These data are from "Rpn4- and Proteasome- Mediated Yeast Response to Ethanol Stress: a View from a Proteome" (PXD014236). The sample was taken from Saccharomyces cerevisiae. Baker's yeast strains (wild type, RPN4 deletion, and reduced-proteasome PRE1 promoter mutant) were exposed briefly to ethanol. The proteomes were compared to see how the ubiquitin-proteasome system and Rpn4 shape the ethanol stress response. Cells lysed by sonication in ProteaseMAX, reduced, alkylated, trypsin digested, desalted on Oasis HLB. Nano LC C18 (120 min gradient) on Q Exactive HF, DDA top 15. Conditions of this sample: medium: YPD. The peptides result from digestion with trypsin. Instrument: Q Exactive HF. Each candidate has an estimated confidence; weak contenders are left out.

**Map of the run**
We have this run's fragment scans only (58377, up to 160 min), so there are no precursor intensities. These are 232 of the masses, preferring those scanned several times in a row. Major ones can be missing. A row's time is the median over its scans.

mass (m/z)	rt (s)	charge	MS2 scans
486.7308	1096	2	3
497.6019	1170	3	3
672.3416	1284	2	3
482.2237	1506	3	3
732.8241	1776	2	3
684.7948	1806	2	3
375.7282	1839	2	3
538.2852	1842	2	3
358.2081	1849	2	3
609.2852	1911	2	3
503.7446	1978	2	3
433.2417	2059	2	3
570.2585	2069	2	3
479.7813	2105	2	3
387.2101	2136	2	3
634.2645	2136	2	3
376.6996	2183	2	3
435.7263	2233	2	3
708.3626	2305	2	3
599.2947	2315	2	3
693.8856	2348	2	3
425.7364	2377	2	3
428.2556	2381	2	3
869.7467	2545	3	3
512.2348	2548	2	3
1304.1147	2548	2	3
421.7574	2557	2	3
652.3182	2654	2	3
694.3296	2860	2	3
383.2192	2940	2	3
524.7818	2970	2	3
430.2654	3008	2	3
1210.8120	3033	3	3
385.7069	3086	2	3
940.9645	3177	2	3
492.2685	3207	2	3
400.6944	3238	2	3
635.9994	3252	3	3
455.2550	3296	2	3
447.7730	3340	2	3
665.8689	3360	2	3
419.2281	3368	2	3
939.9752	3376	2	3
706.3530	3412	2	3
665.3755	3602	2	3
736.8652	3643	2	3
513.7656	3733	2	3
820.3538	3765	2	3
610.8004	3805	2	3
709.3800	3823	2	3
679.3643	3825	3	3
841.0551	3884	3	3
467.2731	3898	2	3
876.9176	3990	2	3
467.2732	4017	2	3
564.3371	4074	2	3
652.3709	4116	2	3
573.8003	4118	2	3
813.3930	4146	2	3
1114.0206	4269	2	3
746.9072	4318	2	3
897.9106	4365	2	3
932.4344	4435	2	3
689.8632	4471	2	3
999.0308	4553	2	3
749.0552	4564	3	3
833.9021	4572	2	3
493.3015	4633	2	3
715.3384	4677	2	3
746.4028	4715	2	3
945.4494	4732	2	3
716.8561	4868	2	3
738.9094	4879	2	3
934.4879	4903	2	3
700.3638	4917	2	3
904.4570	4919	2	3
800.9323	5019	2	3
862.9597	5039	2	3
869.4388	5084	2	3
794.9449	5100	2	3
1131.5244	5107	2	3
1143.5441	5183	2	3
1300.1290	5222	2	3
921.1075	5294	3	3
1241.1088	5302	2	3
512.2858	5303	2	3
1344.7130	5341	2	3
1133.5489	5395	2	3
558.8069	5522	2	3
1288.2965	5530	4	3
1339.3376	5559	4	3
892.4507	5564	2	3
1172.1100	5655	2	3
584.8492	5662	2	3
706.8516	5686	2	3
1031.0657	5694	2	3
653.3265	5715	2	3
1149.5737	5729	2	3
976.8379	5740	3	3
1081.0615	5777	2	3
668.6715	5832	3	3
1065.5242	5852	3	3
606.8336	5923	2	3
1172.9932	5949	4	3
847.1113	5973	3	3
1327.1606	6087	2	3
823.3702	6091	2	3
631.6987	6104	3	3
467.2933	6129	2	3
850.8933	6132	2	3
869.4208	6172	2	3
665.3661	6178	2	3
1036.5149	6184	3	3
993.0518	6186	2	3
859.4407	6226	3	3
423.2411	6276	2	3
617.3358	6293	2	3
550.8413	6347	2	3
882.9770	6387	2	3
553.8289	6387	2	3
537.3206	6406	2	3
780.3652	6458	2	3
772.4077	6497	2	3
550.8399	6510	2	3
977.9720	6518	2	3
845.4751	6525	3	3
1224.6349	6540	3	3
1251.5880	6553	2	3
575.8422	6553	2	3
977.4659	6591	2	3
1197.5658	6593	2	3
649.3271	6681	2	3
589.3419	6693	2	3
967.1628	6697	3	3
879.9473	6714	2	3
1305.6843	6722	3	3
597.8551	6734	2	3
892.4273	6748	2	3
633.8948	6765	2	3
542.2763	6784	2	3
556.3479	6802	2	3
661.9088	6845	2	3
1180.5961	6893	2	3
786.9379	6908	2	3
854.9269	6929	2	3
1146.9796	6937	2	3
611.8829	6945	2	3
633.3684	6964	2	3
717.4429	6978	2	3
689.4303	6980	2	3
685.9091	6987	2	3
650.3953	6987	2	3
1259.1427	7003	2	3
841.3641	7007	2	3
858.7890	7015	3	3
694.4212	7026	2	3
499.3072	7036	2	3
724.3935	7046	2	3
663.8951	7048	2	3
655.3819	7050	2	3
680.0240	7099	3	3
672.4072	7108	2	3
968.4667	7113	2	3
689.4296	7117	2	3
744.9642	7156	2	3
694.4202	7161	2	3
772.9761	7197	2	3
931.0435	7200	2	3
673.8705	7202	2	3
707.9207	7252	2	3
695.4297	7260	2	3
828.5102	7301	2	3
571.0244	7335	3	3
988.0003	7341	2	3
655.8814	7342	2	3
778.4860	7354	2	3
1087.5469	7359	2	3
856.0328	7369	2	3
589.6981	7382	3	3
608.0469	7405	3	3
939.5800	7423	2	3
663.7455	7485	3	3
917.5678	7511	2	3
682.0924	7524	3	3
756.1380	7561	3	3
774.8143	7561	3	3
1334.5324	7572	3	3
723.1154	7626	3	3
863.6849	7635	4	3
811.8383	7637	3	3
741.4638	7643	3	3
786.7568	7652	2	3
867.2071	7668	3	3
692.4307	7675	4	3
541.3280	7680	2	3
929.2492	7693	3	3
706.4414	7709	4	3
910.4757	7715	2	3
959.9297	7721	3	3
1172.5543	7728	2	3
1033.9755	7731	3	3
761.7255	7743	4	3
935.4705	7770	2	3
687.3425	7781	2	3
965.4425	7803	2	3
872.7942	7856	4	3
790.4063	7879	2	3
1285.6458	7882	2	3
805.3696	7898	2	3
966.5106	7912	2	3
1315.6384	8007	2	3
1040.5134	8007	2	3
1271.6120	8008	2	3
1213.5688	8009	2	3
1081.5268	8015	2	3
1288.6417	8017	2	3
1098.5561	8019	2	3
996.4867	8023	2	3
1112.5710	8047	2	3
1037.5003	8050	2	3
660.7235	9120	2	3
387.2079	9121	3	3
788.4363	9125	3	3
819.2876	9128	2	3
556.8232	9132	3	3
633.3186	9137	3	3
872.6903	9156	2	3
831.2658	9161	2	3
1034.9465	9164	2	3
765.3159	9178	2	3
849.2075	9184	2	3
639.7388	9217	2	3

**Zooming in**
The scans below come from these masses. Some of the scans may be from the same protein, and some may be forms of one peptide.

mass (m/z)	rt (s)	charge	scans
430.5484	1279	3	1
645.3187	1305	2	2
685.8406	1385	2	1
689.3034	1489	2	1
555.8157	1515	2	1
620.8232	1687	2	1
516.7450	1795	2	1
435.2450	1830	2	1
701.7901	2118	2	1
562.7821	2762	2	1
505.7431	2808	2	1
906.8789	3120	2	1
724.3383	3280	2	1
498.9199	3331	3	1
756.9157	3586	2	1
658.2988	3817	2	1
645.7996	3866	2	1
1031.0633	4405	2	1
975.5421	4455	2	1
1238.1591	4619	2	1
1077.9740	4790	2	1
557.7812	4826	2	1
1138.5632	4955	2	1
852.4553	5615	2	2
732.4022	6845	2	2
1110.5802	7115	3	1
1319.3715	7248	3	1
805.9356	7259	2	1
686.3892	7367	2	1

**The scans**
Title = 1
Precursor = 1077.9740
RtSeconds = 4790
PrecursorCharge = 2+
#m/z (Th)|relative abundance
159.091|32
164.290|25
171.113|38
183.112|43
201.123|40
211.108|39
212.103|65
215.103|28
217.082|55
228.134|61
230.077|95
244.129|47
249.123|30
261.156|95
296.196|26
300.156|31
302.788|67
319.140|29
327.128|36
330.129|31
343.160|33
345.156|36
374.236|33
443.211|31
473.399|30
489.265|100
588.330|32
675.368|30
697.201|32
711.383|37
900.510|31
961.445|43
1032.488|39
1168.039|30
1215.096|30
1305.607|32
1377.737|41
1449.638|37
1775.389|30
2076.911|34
Peaks accounted for:
m/z 261.16: y2 +NK
m/z 374.24: y3 +L
m/z 489.27: y4 +D
m/z 588.33: y5 +V
m/z 961.45: y8 +EED
m/z 1032.49: y9 +A
m/z 1305.61: y11 +SW
m/z 1449.64: y13 +GS
m/z 228.13: b2 +LN
m/z 343.16: b3 +D
m/z 244.13: y2-NH3
m/z 211.11: b2-NH3
m/z 330.13: internal-AEE
m/z 345.16: internal-SWA
m/z 443.21: internal-DVDL
m/z 159.09: immonium W
Match: LNDDTFGSSWAEEDVDLNK
Confidence in the match: 99%

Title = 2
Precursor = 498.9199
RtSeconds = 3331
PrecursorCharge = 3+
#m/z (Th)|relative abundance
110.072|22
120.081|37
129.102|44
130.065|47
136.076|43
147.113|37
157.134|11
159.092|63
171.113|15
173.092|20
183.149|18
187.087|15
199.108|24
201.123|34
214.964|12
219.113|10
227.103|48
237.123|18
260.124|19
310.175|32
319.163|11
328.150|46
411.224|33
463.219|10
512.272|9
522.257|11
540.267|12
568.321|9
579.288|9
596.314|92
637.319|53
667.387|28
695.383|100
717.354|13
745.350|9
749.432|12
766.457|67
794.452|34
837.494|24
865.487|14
Peaks accounted for:
m/z 147.11: y1 +K
m/z 310.18: y2 +Y
m/z 411.22: y3 +T
m/z 540.27: y4 +E
m/z 637.32: y5 +P
m/z 319.16: y5 2+
m/z 745.35: b6
m/z 129.10: y1-H2O
m/z 522.26: y4-H2O
m/z 717.35: a6
m/z 328.15: internal-PET
m/z 136.08: immonium Y
m/z 159.09: immonium W
Match: KVDESWLPETYK
Confidence in the match: 99%

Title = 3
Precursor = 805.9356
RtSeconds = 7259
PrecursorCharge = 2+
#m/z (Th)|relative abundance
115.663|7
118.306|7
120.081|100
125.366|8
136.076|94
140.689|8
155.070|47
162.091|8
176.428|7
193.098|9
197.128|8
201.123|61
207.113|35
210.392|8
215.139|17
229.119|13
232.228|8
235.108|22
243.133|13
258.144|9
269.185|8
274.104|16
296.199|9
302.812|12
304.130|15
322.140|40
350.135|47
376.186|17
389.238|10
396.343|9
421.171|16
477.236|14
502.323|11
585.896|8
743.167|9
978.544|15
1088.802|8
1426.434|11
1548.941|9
Peaks accounted for:
m/z 389.24: y3 +IEK
m/z 502.32: y4 +L
m/z 978.54: y8
m/z 235.11: b2 +FS
m/z 421.17: b4 +AD
m/z 258.14: y2-H2O
m/z 207.11: a2
m/z 274.10: internal-SAD
m/z 376.19: internal-LFD
m/z 477.24: internal-TLFD
m/z 120.08: immonium F
Match: FSADIVTLFDLIEK
Confidence in the match: 90%

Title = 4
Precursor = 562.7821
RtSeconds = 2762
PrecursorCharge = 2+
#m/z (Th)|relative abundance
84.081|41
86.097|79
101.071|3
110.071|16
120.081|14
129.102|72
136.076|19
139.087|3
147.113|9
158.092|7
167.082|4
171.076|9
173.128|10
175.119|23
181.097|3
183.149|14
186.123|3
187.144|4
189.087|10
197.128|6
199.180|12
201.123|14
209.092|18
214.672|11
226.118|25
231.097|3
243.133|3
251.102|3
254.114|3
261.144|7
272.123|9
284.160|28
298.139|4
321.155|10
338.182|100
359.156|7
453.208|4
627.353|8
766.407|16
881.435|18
Peaks accounted for:
m/z 175.12: y1 +R
m/z 338.18: y2 +Y
m/z 453.21: y3 +D
m/z 766.41: y6 +SLL
m/z 881.44: y7 +D
m/z 359.16: b3 +DKD
m/z 158.09: y1-NH3
m/z 321.16: y2-NH3
m/z 226.12: b2-H2O
m/z 173.13: internal-SL-CO
m/z 201.12: internal-SL
m/z 84.08: immonium K-NH3
m/z 86.10: immonium L/I
m/z 136.08: immonium Y
Match: DKDSLLDYR
Confidence in the match: 98%

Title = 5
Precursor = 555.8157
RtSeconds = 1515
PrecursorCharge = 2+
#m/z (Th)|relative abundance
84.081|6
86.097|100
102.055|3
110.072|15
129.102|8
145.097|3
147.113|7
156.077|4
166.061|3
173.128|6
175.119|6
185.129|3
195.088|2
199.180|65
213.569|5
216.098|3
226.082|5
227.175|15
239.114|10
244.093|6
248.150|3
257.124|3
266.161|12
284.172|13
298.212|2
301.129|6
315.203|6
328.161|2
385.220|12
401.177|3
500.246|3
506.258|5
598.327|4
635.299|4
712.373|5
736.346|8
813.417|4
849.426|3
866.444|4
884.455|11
Peaks accounted for:
m/z 147.11: y1 +K
m/z 284.17: y2 +H
m/z 385.22: y3 +T
m/z 598.33: y5 +NV
m/z 712.37: y6 +N
m/z 813.42: y7 +T
m/z 884.46: y8 +A
m/z 227.18: b2 +LI
m/z 298.21: b3 +A
m/z 129.10: y1-H2O
m/z 266.16: y2-H2O
m/z 866.44: y8-H2O
m/z 199.18: a2
m/z 185.13: internal-IA
m/z 216.10: internal-TN
m/z 239.11: internal-TH
m/z 328.16: internal-NNV
m/z 401.18: internal-ATNN
m/z 84.08: immonium K-NH3
m/z 86.10: immonium L/I
m/z 110.07: immonium H
Match: LIATNNVTHK
Confidence in the match: 99%

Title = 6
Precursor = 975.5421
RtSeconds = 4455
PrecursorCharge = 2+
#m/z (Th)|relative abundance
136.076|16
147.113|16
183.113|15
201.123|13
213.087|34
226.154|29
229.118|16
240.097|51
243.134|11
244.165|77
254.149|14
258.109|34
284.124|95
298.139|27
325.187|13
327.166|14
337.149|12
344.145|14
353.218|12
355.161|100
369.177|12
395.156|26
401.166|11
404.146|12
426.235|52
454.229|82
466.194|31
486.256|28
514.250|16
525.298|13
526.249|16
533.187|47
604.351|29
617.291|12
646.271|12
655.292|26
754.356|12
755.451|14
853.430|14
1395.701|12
Peaks accounted for:
m/z 147.11: y1 +K
m/z 244.17: y2 +P
m/z 229.12: b2 +VE
m/z 344.15: b3 +D
m/z 401.17: b4 +G
m/z 514.25: b5 +L
m/z 1395.70: b13
m/z 226.15: y2-H2O
m/z 201.12: a2
m/z 486.26: a5
Match: VEDGLVKPEAVEEVVLPK
Confidence in the match: 90%

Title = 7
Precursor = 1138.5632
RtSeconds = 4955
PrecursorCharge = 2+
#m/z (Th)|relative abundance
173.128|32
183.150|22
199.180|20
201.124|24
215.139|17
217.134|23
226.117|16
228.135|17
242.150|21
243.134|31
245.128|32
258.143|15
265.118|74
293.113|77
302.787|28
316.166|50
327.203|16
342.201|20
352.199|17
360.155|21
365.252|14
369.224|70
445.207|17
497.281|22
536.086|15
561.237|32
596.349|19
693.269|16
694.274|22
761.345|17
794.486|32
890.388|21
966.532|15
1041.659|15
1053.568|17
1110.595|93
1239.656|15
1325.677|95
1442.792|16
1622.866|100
Peaks accounted for:
m/z 369.22: y3 +PPR
m/z 497.28: y4 +Q
m/z 596.35: y5 +V
m/z 794.49: y7 +VV
m/z 966.53: y9 +GD
m/z 1053.57: y10 +S
m/z 1110.60: y11 +G
m/z 1325.68: y13 +SQ
m/z 293.11: b2 +EY
m/z 352.20: y3-NH3
m/z 265.12: a2
m/z 173.13: internal-SL-CO
m/z 201.12: internal-SL
m/z 226.12: internal-QP
m/z 228.14: internal-VQ
m/z 327.20: internal-VVQ
m/z 360.16: internal-FDP
Match: EYVFDPSLSQGSGDVVVQPPR
Confidence in the match: 99%

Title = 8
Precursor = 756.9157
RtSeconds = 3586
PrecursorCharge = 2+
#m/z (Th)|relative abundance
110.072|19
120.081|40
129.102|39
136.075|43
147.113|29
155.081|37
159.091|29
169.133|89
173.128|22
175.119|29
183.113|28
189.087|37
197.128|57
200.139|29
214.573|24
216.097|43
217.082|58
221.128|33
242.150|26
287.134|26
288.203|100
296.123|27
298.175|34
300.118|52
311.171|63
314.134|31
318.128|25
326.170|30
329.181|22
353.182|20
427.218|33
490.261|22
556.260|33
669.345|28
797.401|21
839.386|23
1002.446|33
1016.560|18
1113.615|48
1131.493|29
Peaks accounted for:
m/z 147.11: y1 +K
m/z 1016.56: y9
m/z 1113.62: y10 +P
m/z 329.18: b3 +LSQ
m/z 129.10: y1-H2O
m/z 200.14: y2-H2O
m/z 183.11: b2-H2O
m/z 311.17: b3-H2O
m/z 173.13: a2
Match: LSQAPSELELQVAK
Confidence in the match: 90%

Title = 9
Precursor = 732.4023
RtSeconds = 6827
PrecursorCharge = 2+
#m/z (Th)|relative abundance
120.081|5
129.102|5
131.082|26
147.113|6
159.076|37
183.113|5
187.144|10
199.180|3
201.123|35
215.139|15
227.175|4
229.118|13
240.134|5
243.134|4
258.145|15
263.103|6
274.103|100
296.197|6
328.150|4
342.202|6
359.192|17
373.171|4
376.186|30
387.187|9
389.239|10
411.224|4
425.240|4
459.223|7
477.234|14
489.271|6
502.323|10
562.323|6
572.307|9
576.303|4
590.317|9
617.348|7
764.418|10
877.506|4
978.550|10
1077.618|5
Compared with scan 3, the neutral mass is about 147.07 Da lighter. The peaks in common include scan 3's y3, y4 and y8. Shifted by that mass: scan 3's b4 to 274.10 (b3 here).
Peaks accounted for:
m/z 147.11: y1 +K
m/z 389.24: y3 +IE
m/z 502.32: y4 +L
m/z 617.35: y5 +D
m/z 764.42: y6 +F
m/z 877.51: y7 +L
m/z 978.55: y8 +T
m/z 1077.62: y9 +V
m/z 159.08: b2 +SA
m/z 274.10: b3 +D
m/z 387.19: b4 +I
m/z 129.10: y1-H2O
m/z 258.15: y2-H2O
m/z 131.08: a2
m/z 359.19: a4
m/z 183.11: internal-VT-H2O
m/z 187.14: internal-TL-CO
m/z 199.18: internal-LI-CO
m/z 201.12: internal-VT
m/z 215.14: internal-TL
m/z 227.18: internal-LI
m/z 229.12: internal-DI
m/z 243.13: internal-IE
m/z 263.10: internal-FD
m/z 342.20: internal-DLI
m/z 376.19: internal-LFD
m/z 477.23: internal-TLFD
m/z 489.27: internal-LFDL
m/z 120.08: immonium F
Match: SADIVTLFDLIEK
Confidence in the match: 99%

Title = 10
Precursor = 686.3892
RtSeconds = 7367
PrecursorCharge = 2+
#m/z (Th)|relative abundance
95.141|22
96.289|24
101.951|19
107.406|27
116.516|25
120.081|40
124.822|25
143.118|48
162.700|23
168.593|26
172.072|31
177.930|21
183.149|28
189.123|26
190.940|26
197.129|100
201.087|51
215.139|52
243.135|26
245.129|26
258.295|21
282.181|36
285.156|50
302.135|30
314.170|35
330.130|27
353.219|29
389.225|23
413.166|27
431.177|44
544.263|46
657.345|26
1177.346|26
Peaks accounted for:
m/z 189.12: y2 +GI
m/z 215.14: b2 +IT
m/z 544.26: b5 +EAE
m/z 657.35: b6 +I
m/z 285.16: y3-H2O
m/z 197.13: b2-H2O
m/z 302.14: internal-TEA
m/z 314.17: internal-AEI
m/z 330.13: internal-EAE
m/z 431.18: internal-TEAE
Match: ITEAEIVSILNGI
Confidence in the match: 80%

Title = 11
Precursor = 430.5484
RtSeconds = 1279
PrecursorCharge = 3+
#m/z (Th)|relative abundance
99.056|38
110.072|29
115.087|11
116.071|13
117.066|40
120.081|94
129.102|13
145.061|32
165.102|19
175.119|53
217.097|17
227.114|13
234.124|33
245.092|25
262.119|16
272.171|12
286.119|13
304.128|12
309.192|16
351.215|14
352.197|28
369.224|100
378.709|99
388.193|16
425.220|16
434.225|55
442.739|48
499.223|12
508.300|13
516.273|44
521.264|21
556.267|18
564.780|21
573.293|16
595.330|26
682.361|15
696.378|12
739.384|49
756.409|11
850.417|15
Peaks accounted for:
m/z 175.12: y1 +R
m/z 272.17: y2 +P
m/z 369.22: y3 +P
m/z 756.41: y7
m/z 378.71: y7 2+
m/z 442.74: y8 2+ +Q
m/z 516.27: y9 2+ +F
m/z 573.29: y10 2+ +N
m/z 145.06: b2 +GS
m/z 351.22: y3-H2O
m/z 352.20: y3-NH3
m/z 508.30: y4-NH3
m/z 595.33: y5-NH3
m/z 682.36: y6-NH3
m/z 739.38: y7-NH3
m/z 434.23: y8-NH3 2+
m/z 564.78: y10-NH3 2+
m/z 117.07: a2
m/z 234.12: internal-NF-CO
m/z 262.12: internal-NF
m/z 388.19: internal-GSSR
m/z 120.08: immonium F
Match: GSNFQGSSRPPR
Confidence in the match: 99%

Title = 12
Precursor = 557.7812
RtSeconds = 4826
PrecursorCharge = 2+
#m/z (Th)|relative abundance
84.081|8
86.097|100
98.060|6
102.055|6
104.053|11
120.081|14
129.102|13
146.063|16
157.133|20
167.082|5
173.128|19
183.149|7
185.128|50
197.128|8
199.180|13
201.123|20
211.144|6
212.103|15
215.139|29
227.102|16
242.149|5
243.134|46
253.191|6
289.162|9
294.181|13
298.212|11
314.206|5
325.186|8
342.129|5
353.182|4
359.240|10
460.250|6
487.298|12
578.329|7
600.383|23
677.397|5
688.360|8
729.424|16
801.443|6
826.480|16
Peaks accounted for:
m/z 359.24: y3 +AIR
m/z 487.30: y4 +Q
m/z 600.38: y5 +L
m/z 729.42: y6 +E
m/z 826.48: y7 +P
m/z 146.06: a1
m/z 342.13: internal-DPE
m/z 86.10: immonium L/I
m/z 102.06: immonium E
m/z 104.05: immonium M
Match: [Acetyl]-MDPELQAIR
Confidence in the match: 99%

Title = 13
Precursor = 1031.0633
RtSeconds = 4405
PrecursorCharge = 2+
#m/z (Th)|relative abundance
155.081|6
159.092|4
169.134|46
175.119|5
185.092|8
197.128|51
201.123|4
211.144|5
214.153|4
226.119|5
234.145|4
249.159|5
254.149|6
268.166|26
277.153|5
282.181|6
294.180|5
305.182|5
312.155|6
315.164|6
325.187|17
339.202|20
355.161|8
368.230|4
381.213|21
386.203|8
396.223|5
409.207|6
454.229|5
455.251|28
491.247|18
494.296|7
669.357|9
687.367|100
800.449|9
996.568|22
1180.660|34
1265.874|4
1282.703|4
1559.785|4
Peaks accounted for:
m/z 234.15: y2 +SK
m/z 305.18: y3 +A
m/z 491.25: y5 +AD
m/z 687.37: y7 +PV
m/z 800.45: y8 +I
m/z 996.57: y10 +PV
m/z 1180.66: y12 +PS
m/z 282.18: b3 +AIP
m/z 669.36: y7-H2O
m/z 226.12: internal-AGP
m/z 268.17: internal-PVA
m/z 325.19: internal-PVAG
m/z 381.21: internal-PSPV
m/z 454.23: internal-PVADA
m/z 494.30: internal-PSPVI
Match: AIPVAGPSSTPSPVIPVADASK
Confidence in the match: 90%

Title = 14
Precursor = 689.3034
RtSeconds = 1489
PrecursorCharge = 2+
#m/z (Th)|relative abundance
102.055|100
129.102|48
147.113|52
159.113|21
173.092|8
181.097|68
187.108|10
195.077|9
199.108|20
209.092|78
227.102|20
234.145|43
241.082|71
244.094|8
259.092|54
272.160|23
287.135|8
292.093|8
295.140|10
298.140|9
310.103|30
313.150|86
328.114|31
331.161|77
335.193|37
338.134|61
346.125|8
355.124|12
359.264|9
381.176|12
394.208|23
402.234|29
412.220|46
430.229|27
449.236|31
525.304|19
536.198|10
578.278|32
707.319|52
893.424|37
Peaks accounted for:
m/z 147.11: y1 +K
m/z 234.15: y2 +S
m/z 335.19: y3 +T
m/z 449.24: y4 +N
m/z 578.28: y5 +E
m/z 707.32: y6 +E
m/z 893.42: y8 +SV
m/z 227.10: b2 +EP
m/z 129.10: y1-H2O
m/z 209.09: b2-H2O
m/z 338.13: b3-H2O
m/z 102.06: a1
m/z 199.11: a2
m/z 159.11: internal-SV-CO
m/z 187.11: internal-SV
m/z 241.08: internal-EE-H2O
m/z 244.09: internal-EN
m/z 259.09: internal-EE
m/z 328.11: internal-EES-H2O
m/z 346.13: internal-EES
Match: EPEESVEENTSK
Confidence in the match: 99%

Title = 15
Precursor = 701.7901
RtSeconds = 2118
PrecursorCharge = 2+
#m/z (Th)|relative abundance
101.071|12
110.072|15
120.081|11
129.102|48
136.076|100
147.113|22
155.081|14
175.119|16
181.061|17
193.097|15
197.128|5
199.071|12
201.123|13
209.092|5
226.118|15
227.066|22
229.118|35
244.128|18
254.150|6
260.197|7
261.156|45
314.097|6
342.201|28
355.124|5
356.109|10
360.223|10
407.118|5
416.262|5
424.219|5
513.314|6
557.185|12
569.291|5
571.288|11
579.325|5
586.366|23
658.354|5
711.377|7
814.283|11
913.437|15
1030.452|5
Peaks accounted for:
m/z 147.11: y1 +K
m/z 261.16: y2 +N
m/z 424.22: y3 +Y
m/z 571.29: y4 +F
m/z 1030.45: y8
m/z 129.10: y1-H2O
m/z 244.13: y2-NH3
m/z 227.07: b2-NH3
m/z 355.12: b3-H2O
m/z 356.11: b3-NH3
m/z 557.19: b5-H2O
m/z 814.28: b7-H2O
m/z 101.07: a1
m/z 120.08: immonium F
m/z 136.08: immonium Y
Match: QDESDEQFYNK
Confidence in the match: 99%

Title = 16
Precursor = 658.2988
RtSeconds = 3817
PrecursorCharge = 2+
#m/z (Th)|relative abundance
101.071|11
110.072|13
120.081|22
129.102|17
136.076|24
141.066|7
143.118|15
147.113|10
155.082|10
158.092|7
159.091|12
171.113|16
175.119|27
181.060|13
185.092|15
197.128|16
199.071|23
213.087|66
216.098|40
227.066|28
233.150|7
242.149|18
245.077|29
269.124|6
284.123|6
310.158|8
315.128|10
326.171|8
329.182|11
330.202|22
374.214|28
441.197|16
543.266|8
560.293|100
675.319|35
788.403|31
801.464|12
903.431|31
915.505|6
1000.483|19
Peaks accounted for:
m/z 175.12: y1 +R
m/z 374.21: y4 +GAA
m/z 560.29: y5 +W
m/z 675.32: y6 +D
m/z 788.40: y7 +L
m/z 903.43: y8 +D
m/z 1000.48: y9 +P
m/z 245.08: b2 +ED
m/z 158.09: y1-NH3
m/z 543.27: y5-NH3
m/z 227.07: b2-H2O
m/z 185.09: internal-PD-CO
m/z 213.09: internal-PD
m/z 284.12: internal-DAP
m/z 326.17: internal-PDL
m/z 441.20: internal-PDLD
m/z 159.09: immonium W
Match: EDAPDLDWGAAR
Confidence in the match: 99%

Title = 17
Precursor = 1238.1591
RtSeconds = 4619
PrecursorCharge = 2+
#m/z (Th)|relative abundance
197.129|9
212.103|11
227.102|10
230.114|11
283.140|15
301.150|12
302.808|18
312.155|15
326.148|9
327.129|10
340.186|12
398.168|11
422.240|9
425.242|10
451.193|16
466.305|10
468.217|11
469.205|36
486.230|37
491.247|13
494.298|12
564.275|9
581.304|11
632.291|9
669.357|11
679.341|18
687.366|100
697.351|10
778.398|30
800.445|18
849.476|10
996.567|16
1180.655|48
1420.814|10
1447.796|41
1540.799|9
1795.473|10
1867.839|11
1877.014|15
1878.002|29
Against scan 13, the neutral mass is about 414.19 Da heavier. The peaks in common include scan 13's y5, y7, y8, y10 and y12.
Peaks accounted for:
m/z 491.25: y5
m/z 687.37: y7 +PV
m/z 800.45: y8 +I
m/z 996.57: y10 +PV
m/z 1180.66: y12 +PS
m/z 1877.01: y20
m/z 486.23: b6
m/z 669.36: y7-H2O
m/z 326.15: b4-H2O
m/z 327.13: b4-NH3
m/z 398.17: b5-NH3
m/z 468.22: b6-H2O
m/z 469.21: b6-NH3
m/z 581.30: b7-H2O
m/z 679.34: b8-NH3
m/z 778.40: b9-NH3
m/z 197.13: internal-PV
m/z 212.10: internal-ATG-H2O
m/z 230.11: internal-ATG
m/z 301.15: internal-ATGA
m/z 422.24: internal-PVAGP
m/z 494.30: internal-PSPVI
m/z 1878.00: y20 13C
Match: NATGAAIPVAGPSSTPSPVIPVADASK
Confidence in the match: 90%

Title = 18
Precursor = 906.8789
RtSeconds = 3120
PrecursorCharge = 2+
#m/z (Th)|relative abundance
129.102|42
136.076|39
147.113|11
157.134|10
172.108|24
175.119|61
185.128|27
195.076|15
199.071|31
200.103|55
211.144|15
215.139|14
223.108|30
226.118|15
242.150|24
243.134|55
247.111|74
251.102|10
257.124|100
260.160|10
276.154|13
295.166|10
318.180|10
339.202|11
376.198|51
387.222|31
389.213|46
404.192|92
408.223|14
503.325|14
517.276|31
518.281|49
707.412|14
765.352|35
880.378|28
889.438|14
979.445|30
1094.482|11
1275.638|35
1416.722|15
Peaks accounted for:
m/z 175.12: y1 +R
m/z 389.21: y3 +VD
m/z 765.35: y6 +NFD
m/z 880.38: y7 +D
m/z 979.45: y8 +V
m/z 1094.48: y9 +D
m/z 199.07: b2-H2O
Match: ESETNGTDVDNFDVDR
Confidence in the match: 90%

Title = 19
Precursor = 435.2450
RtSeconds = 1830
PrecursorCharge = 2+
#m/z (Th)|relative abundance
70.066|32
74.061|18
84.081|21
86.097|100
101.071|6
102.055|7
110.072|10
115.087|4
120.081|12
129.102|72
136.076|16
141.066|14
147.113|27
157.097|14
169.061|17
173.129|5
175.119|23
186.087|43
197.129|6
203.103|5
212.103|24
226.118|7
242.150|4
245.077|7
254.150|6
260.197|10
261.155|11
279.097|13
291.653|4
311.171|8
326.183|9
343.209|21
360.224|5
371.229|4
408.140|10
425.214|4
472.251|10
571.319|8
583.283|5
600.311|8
Peaks accounted for:
m/z 175.12: y1 +R
m/z 343.21: y3 +PA
m/z 472.25: y4 +E
m/z 600.31: y5 +Q
m/z 157.10: b2 +GV
m/z 326.18: y3-NH3
m/z 583.28: y5-NH3
m/z 291.65: y5-H2O 2+
m/z 129.10: a2
m/z 242.15: internal-IQ
m/z 70.07: immonium P
m/z 86.10: immonium L/I
m/z 101.07: immonium Q
m/z 102.06: immonium E
Match: GVIQEPAR
Confidence in the match: 90%

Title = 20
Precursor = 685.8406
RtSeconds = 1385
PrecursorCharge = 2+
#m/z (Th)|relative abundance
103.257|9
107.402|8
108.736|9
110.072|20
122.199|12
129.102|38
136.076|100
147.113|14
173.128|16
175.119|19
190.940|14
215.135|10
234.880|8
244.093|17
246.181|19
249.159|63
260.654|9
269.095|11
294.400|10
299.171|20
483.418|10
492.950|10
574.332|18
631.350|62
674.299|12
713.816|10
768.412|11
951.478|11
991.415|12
Peaks accounted for: -
Match: not identified

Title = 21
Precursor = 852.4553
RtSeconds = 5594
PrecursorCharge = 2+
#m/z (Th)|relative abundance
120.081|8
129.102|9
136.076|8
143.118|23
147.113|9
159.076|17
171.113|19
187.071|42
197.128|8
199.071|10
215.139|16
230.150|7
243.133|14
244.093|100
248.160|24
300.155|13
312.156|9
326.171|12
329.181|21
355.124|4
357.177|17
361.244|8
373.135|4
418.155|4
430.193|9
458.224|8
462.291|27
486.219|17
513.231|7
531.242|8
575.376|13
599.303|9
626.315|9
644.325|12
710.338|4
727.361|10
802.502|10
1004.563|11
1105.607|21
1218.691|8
Peaks accounted for:
m/z 147.11: y1 +K
m/z 1105.61: y9
m/z 1218.69: y10 +L
m/z 486.22: b4
m/z 599.30: b5 +L
m/z 129.10: y1-H2O
m/z 458.22: a4
Match: LQEDLSREIM[Oxidation]NVLK
Confidence in the match: 35%

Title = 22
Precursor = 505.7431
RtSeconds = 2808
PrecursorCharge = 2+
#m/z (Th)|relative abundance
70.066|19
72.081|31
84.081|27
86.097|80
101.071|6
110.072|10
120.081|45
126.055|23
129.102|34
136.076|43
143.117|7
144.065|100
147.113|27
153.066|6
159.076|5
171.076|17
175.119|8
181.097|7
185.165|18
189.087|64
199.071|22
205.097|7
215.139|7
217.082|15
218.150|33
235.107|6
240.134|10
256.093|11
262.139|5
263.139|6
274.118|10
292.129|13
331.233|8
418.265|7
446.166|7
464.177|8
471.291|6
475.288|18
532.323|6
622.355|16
Peaks accounted for:
m/z 147.11: y1 +K
m/z 218.15: y2 +A
m/z 331.23: y3 +I
m/z 418.27: y4 +S
m/z 475.29: y5 +G
m/z 622.36: y6 +F
m/z 217.08: b2 +DT
m/z 129.10: y1-H2O
m/z 199.07: b2-H2O
m/z 256.09: b3-H2O
m/z 189.09: a2
m/z 159.08: internal-TG
m/z 205.10: internal-FG
m/z 274.12: internal-FGS-H2O
m/z 292.13: internal-FGS
m/z 84.08: immonium K-NH3
m/z 86.10: immonium L/I
m/z 120.08: immonium F
Match: DTGDFGSIAK
Confidence in the match: 99%

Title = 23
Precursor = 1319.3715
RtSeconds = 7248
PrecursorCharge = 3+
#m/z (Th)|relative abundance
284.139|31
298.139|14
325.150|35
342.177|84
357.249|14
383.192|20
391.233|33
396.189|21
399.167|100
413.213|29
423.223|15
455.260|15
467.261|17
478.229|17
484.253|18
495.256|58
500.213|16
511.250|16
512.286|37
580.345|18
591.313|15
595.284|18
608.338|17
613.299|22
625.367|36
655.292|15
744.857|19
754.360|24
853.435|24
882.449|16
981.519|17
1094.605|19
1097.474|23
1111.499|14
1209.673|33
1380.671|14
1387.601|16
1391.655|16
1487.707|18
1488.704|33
Peaks accounted for:
m/z 357.25: y3 +LPK
m/z 1209.67: y11
m/z 512.29: b5
m/z 625.37: b6 +I
m/z 1094.61: y10-H2O
m/z 495.26: b5-NH3
m/z 608.34: b6-NH3
m/z 298.14: internal-PEA
m/z 342.18: internal-INN
m/z 383.19: internal-PEGV
m/z 399.17: internal-PWD
m/z 455.26: internal-INNI
m/z 511.25: internal-PEGVQ
m/z 613.30: internal-PWDIT
m/z 655.29: internal-PEAVEE
Match: AVINNIPWDITPEGVQAWVEDGLVKPEAVEEVVLPK with an M+2 precursor
Confidence in the match: 60%

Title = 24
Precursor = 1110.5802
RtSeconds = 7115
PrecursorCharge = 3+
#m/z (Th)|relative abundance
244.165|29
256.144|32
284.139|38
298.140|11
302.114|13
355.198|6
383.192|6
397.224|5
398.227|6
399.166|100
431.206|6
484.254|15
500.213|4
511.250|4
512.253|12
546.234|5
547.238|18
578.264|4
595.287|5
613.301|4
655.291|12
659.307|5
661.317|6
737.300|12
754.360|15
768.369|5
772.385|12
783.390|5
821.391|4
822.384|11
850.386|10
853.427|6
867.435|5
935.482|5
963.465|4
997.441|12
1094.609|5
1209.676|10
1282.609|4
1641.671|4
Peaks accounted for:
m/z 244.17: y2 +PK
m/z 1209.68: y11
m/z 284.14: b2 +PW
m/z 399.17: b3 +D
m/z 512.25: b4 +I
m/z 613.30: b5 +T
m/z 1094.61: y10-H2O
m/z 595.29: b5-H2O
m/z 821.39: b7-H2O
m/z 256.14: a2
m/z 484.25: a4
m/z 298.14: internal-PEA
m/z 302.11: internal-WD
m/z 355.20: internal-KPE
m/z 383.19: internal-PEGV
m/z 511.25: internal-PEGVQ
m/z 655.29: internal-PEAVEE
Match: PWDITPEGVQAWVEDGLVKPEAVEEVVLPK
Confidence in the match: 60%

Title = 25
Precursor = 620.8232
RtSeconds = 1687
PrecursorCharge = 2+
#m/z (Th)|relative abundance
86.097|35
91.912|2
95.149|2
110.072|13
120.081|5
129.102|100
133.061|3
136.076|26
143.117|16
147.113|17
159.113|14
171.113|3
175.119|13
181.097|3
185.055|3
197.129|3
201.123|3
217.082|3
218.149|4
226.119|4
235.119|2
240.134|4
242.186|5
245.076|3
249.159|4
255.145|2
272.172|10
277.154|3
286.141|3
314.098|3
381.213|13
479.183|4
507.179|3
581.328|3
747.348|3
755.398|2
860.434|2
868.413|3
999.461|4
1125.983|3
Peaks accounted for:
m/z 147.11: y1 +K
m/z 218.15: y2 +A
m/z 381.21: y3 +Y
m/z 581.33: y5 +SI
m/z 755.40: y7 +SS
m/z 999.46: y9 +ED
m/z 242.19: b2 +LK
m/z 747.35: b7
m/z 860.43: b8 +I
m/z 129.10: y1-H2O
m/z 201.12: y2-NH3
m/z 86.10: immonium L/I
m/z 136.08: immonium Y
Match: LKEDSSSIYAK
Confidence in the match: 99%

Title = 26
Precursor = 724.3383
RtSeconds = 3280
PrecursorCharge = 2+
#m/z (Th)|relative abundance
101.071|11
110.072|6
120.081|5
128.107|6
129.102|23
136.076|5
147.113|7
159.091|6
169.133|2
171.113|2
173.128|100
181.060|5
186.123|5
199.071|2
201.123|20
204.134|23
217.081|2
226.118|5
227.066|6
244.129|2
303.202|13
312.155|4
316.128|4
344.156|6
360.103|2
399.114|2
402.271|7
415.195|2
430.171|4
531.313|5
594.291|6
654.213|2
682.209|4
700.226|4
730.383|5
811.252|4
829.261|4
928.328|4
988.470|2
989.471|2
Peaks accounted for:
m/z 147.11: y1 +K
m/z 204.13: y2 +G
m/z 303.20: y3 +V
m/z 402.27: y4 +V
m/z 531.31: y5 +E
m/z 201.12: b2 +TV
m/z 129.10: y1-H2O
m/z 186.12: y2-H2O
m/z 312.16: b3-H2O
m/z 173.13: a2
m/z 316.13: internal-WE
m/z 415.20: internal-WEV
m/z 430.17: internal-NWE
m/z 159.09: immonium W
Match: TVEDGDNWEVVGK
Confidence in the match: 99%

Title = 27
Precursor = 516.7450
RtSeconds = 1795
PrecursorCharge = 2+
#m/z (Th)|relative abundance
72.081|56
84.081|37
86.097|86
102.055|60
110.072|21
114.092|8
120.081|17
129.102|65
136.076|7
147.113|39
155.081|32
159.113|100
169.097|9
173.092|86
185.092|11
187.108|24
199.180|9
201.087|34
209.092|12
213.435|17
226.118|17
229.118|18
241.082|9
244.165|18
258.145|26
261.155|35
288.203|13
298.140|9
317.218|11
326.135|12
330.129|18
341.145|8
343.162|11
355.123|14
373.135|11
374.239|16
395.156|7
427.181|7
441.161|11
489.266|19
Compared with scan 1, the neutral mass is about 1122.46 Da lighter. The peaks in common include that scan's y2, y3 and y4.
Peaks accounted for:
m/z 147.11: y1 +K
m/z 261.16: y2 +N
m/z 374.24: y3 +L
m/z 489.27: y4 +D
m/z 201.09: b2 +AE
m/z 330.13: b3 +E
m/z 129.10: y1-H2O
m/z 173.09: a2
m/z 343.16: internal-DLN
m/z 72.08: immonium V
m/z 84.08: immonium K-NH3
m/z 86.10: immonium L/I
m/z 102.06: immonium E
Match: AEEDVDLNK
Confidence in the match: 99%

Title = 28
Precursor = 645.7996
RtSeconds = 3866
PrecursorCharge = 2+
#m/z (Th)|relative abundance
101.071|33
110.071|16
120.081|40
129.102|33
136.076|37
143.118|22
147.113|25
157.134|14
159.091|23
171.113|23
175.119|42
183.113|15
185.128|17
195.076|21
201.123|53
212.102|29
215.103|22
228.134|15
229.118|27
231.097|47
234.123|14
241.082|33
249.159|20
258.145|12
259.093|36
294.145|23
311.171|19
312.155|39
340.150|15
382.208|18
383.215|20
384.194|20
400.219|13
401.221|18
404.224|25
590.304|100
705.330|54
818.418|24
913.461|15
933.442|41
Peaks accounted for:
m/z 175.12: y1 +R
m/z 404.22: y4 +SAA
m/z 590.30: y5 +W
m/z 705.33: y6 +D
m/z 818.42: y7 +I
m/z 933.44: y8 +D
m/z 259.09: b2 +EE
m/z 241.08: b2-H2O
m/z 340.15: b3-H2O
m/z 231.10: a2
m/z 159.09: immonium W
Match: EEVDIDWSAAR
Confidence in the match: 99%

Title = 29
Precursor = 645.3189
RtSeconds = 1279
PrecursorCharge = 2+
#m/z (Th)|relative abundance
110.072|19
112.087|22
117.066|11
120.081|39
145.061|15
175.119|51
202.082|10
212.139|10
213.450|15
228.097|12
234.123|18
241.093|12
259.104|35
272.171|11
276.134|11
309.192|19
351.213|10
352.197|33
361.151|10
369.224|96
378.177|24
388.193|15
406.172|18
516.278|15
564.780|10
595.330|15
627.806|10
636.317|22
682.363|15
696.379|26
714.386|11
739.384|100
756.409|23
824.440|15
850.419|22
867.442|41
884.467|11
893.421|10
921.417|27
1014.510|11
Same neutral mass as scan 11, in a different charge state and at about the same time. The peaks in common include that scan's b2, y1, y2, y3 and y7.
Peaks accounted for:
m/z 175.12: y1 +R
m/z 272.17: y2 +P
m/z 369.22: y3 +P
m/z 756.41: y7
m/z 884.47: y8 +Q
m/z 145.06: b2 +GS
m/z 259.10: b3 +N
m/z 406.17: b4 +F
m/z 921.42: b9
m/z 351.21: y3-H2O
m/z 352.20: y3-NH3
m/z 595.33: y5-NH3
m/z 682.36: y6-NH3
m/z 739.38: y7-NH3
m/z 867.44: y8-NH3
m/z 1014.51: y9-NH3
m/z 564.78: y10-NH3 2+
m/z 241.09: b3-H2O
m/z 117.07: a2
m/z 378.18: a4
m/z 893.42: a9
m/z 636.32: precursor-H2O 2+
m/z 202.08: internal-SN
m/z 276.13: internal-FQ
m/z 388.19: internal-GSSR
m/z 112.09: immonium R-NH3
m/z 120.08: immonium F
Match: GSNFQGSSRPPR
Confidence in the match: 99%

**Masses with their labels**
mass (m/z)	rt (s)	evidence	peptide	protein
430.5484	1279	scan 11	GSNFQGSSRPPR	TIF3
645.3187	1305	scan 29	GSNFQGSSRPPR	TIF3
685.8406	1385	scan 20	not assigned	-
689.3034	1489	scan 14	EPEESVEENTSK	UBP3
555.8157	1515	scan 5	LIATNNVTHK	YMR074C
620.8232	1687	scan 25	LKEDSSSIYAK	NOT3
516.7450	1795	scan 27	AEEDVDLNK	TIF3
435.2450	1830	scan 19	GVIQEPAR	MCM4
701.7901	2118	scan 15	QDESDEQFYNK	SCD6
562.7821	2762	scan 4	DKDSLLDYR	NOT3
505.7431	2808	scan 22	DTGDFGSIAK	TAL1
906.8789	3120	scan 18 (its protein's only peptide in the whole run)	ESETNGTDVDNFDVDR	COG2 (rests on one peptide)
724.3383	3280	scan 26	TVEDGDNWEVVGK	TIF3
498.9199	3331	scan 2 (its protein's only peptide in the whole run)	KVDESWLPETYK	IRC22 (rests on one peptide)
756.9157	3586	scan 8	LSQAPSELELQVAK	RPS7B
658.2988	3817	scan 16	EDAPDLDWGAAR	TIF3
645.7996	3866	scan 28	EEVDIDWSAAR	TIF3
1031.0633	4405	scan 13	AIPVAGPSSTPSPVIPVADASK	NOT3
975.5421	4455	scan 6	VEDGLVKPEAVEEVVLPK	TIF3
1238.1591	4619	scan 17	NATGAAIPVAGPSSTPSPVIPVADASK	NOT3
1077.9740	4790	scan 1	LNDDTFGSSWAEEDVDLNK	TIF3
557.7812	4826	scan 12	[Acetyl]-MDPELQAIR	YMR074C
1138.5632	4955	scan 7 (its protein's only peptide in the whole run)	EYVFDPSLSQGSGDVVVQPPR	UTP21 (rests on one peptide)
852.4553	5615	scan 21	LQEDLSREIM[Oxidation]NVLK (only a guess)	MCM4, if the peptide is right
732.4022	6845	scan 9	SADIVTLFDLIEK	TAL1
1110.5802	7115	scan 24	PWDITPEGVQAWVEDGLVKPEAVEEVVLPK (uncertain)	TIF3, if the peptide is right
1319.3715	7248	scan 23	AVINNIPWDITPEGVQAWVEDGLVKPEAVEEVVLPK with an M+2 precursor (uncertain)	TIF3, if the peptide is right
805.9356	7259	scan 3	FSADIVTLFDLIEK	TAL1
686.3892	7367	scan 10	ITEAEIVSILNGI (uncertain)	YMR074C, if the peptide is right

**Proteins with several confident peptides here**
- Scans 1, 6, 11, 16, 26, 27, 28 and 29: 7 peptides of Eukaryotic translation initiation factor 4B (TIF3, P34167). These scans cover residues 17-35, 121-138, 207-218, 241-252, 256-266 and 423-435 of its 436 residues. Scans 23 and 24 may belong here too.
- Scans 3, 9 and 22: 3 peptides of Transaldolase (TAL1, P15019). These scans cover residues 29-38 and 318-331 of its 335 residues.
- Scans 4, 13, 17 and 25: 4 peptides of General negative regulator of transcription subunit 3 (NOT3, P06102). These scans cover residues 73-81, 291-317 and 685-695 of its 836 residues.
- Scans 5 and 12: 2 peptides of Uncharacterized protein YMR074C (YMR074C, Q04773). These scans cover residues 1-9 and 79-88 of its 145 residues. Scan 10 may belong here too.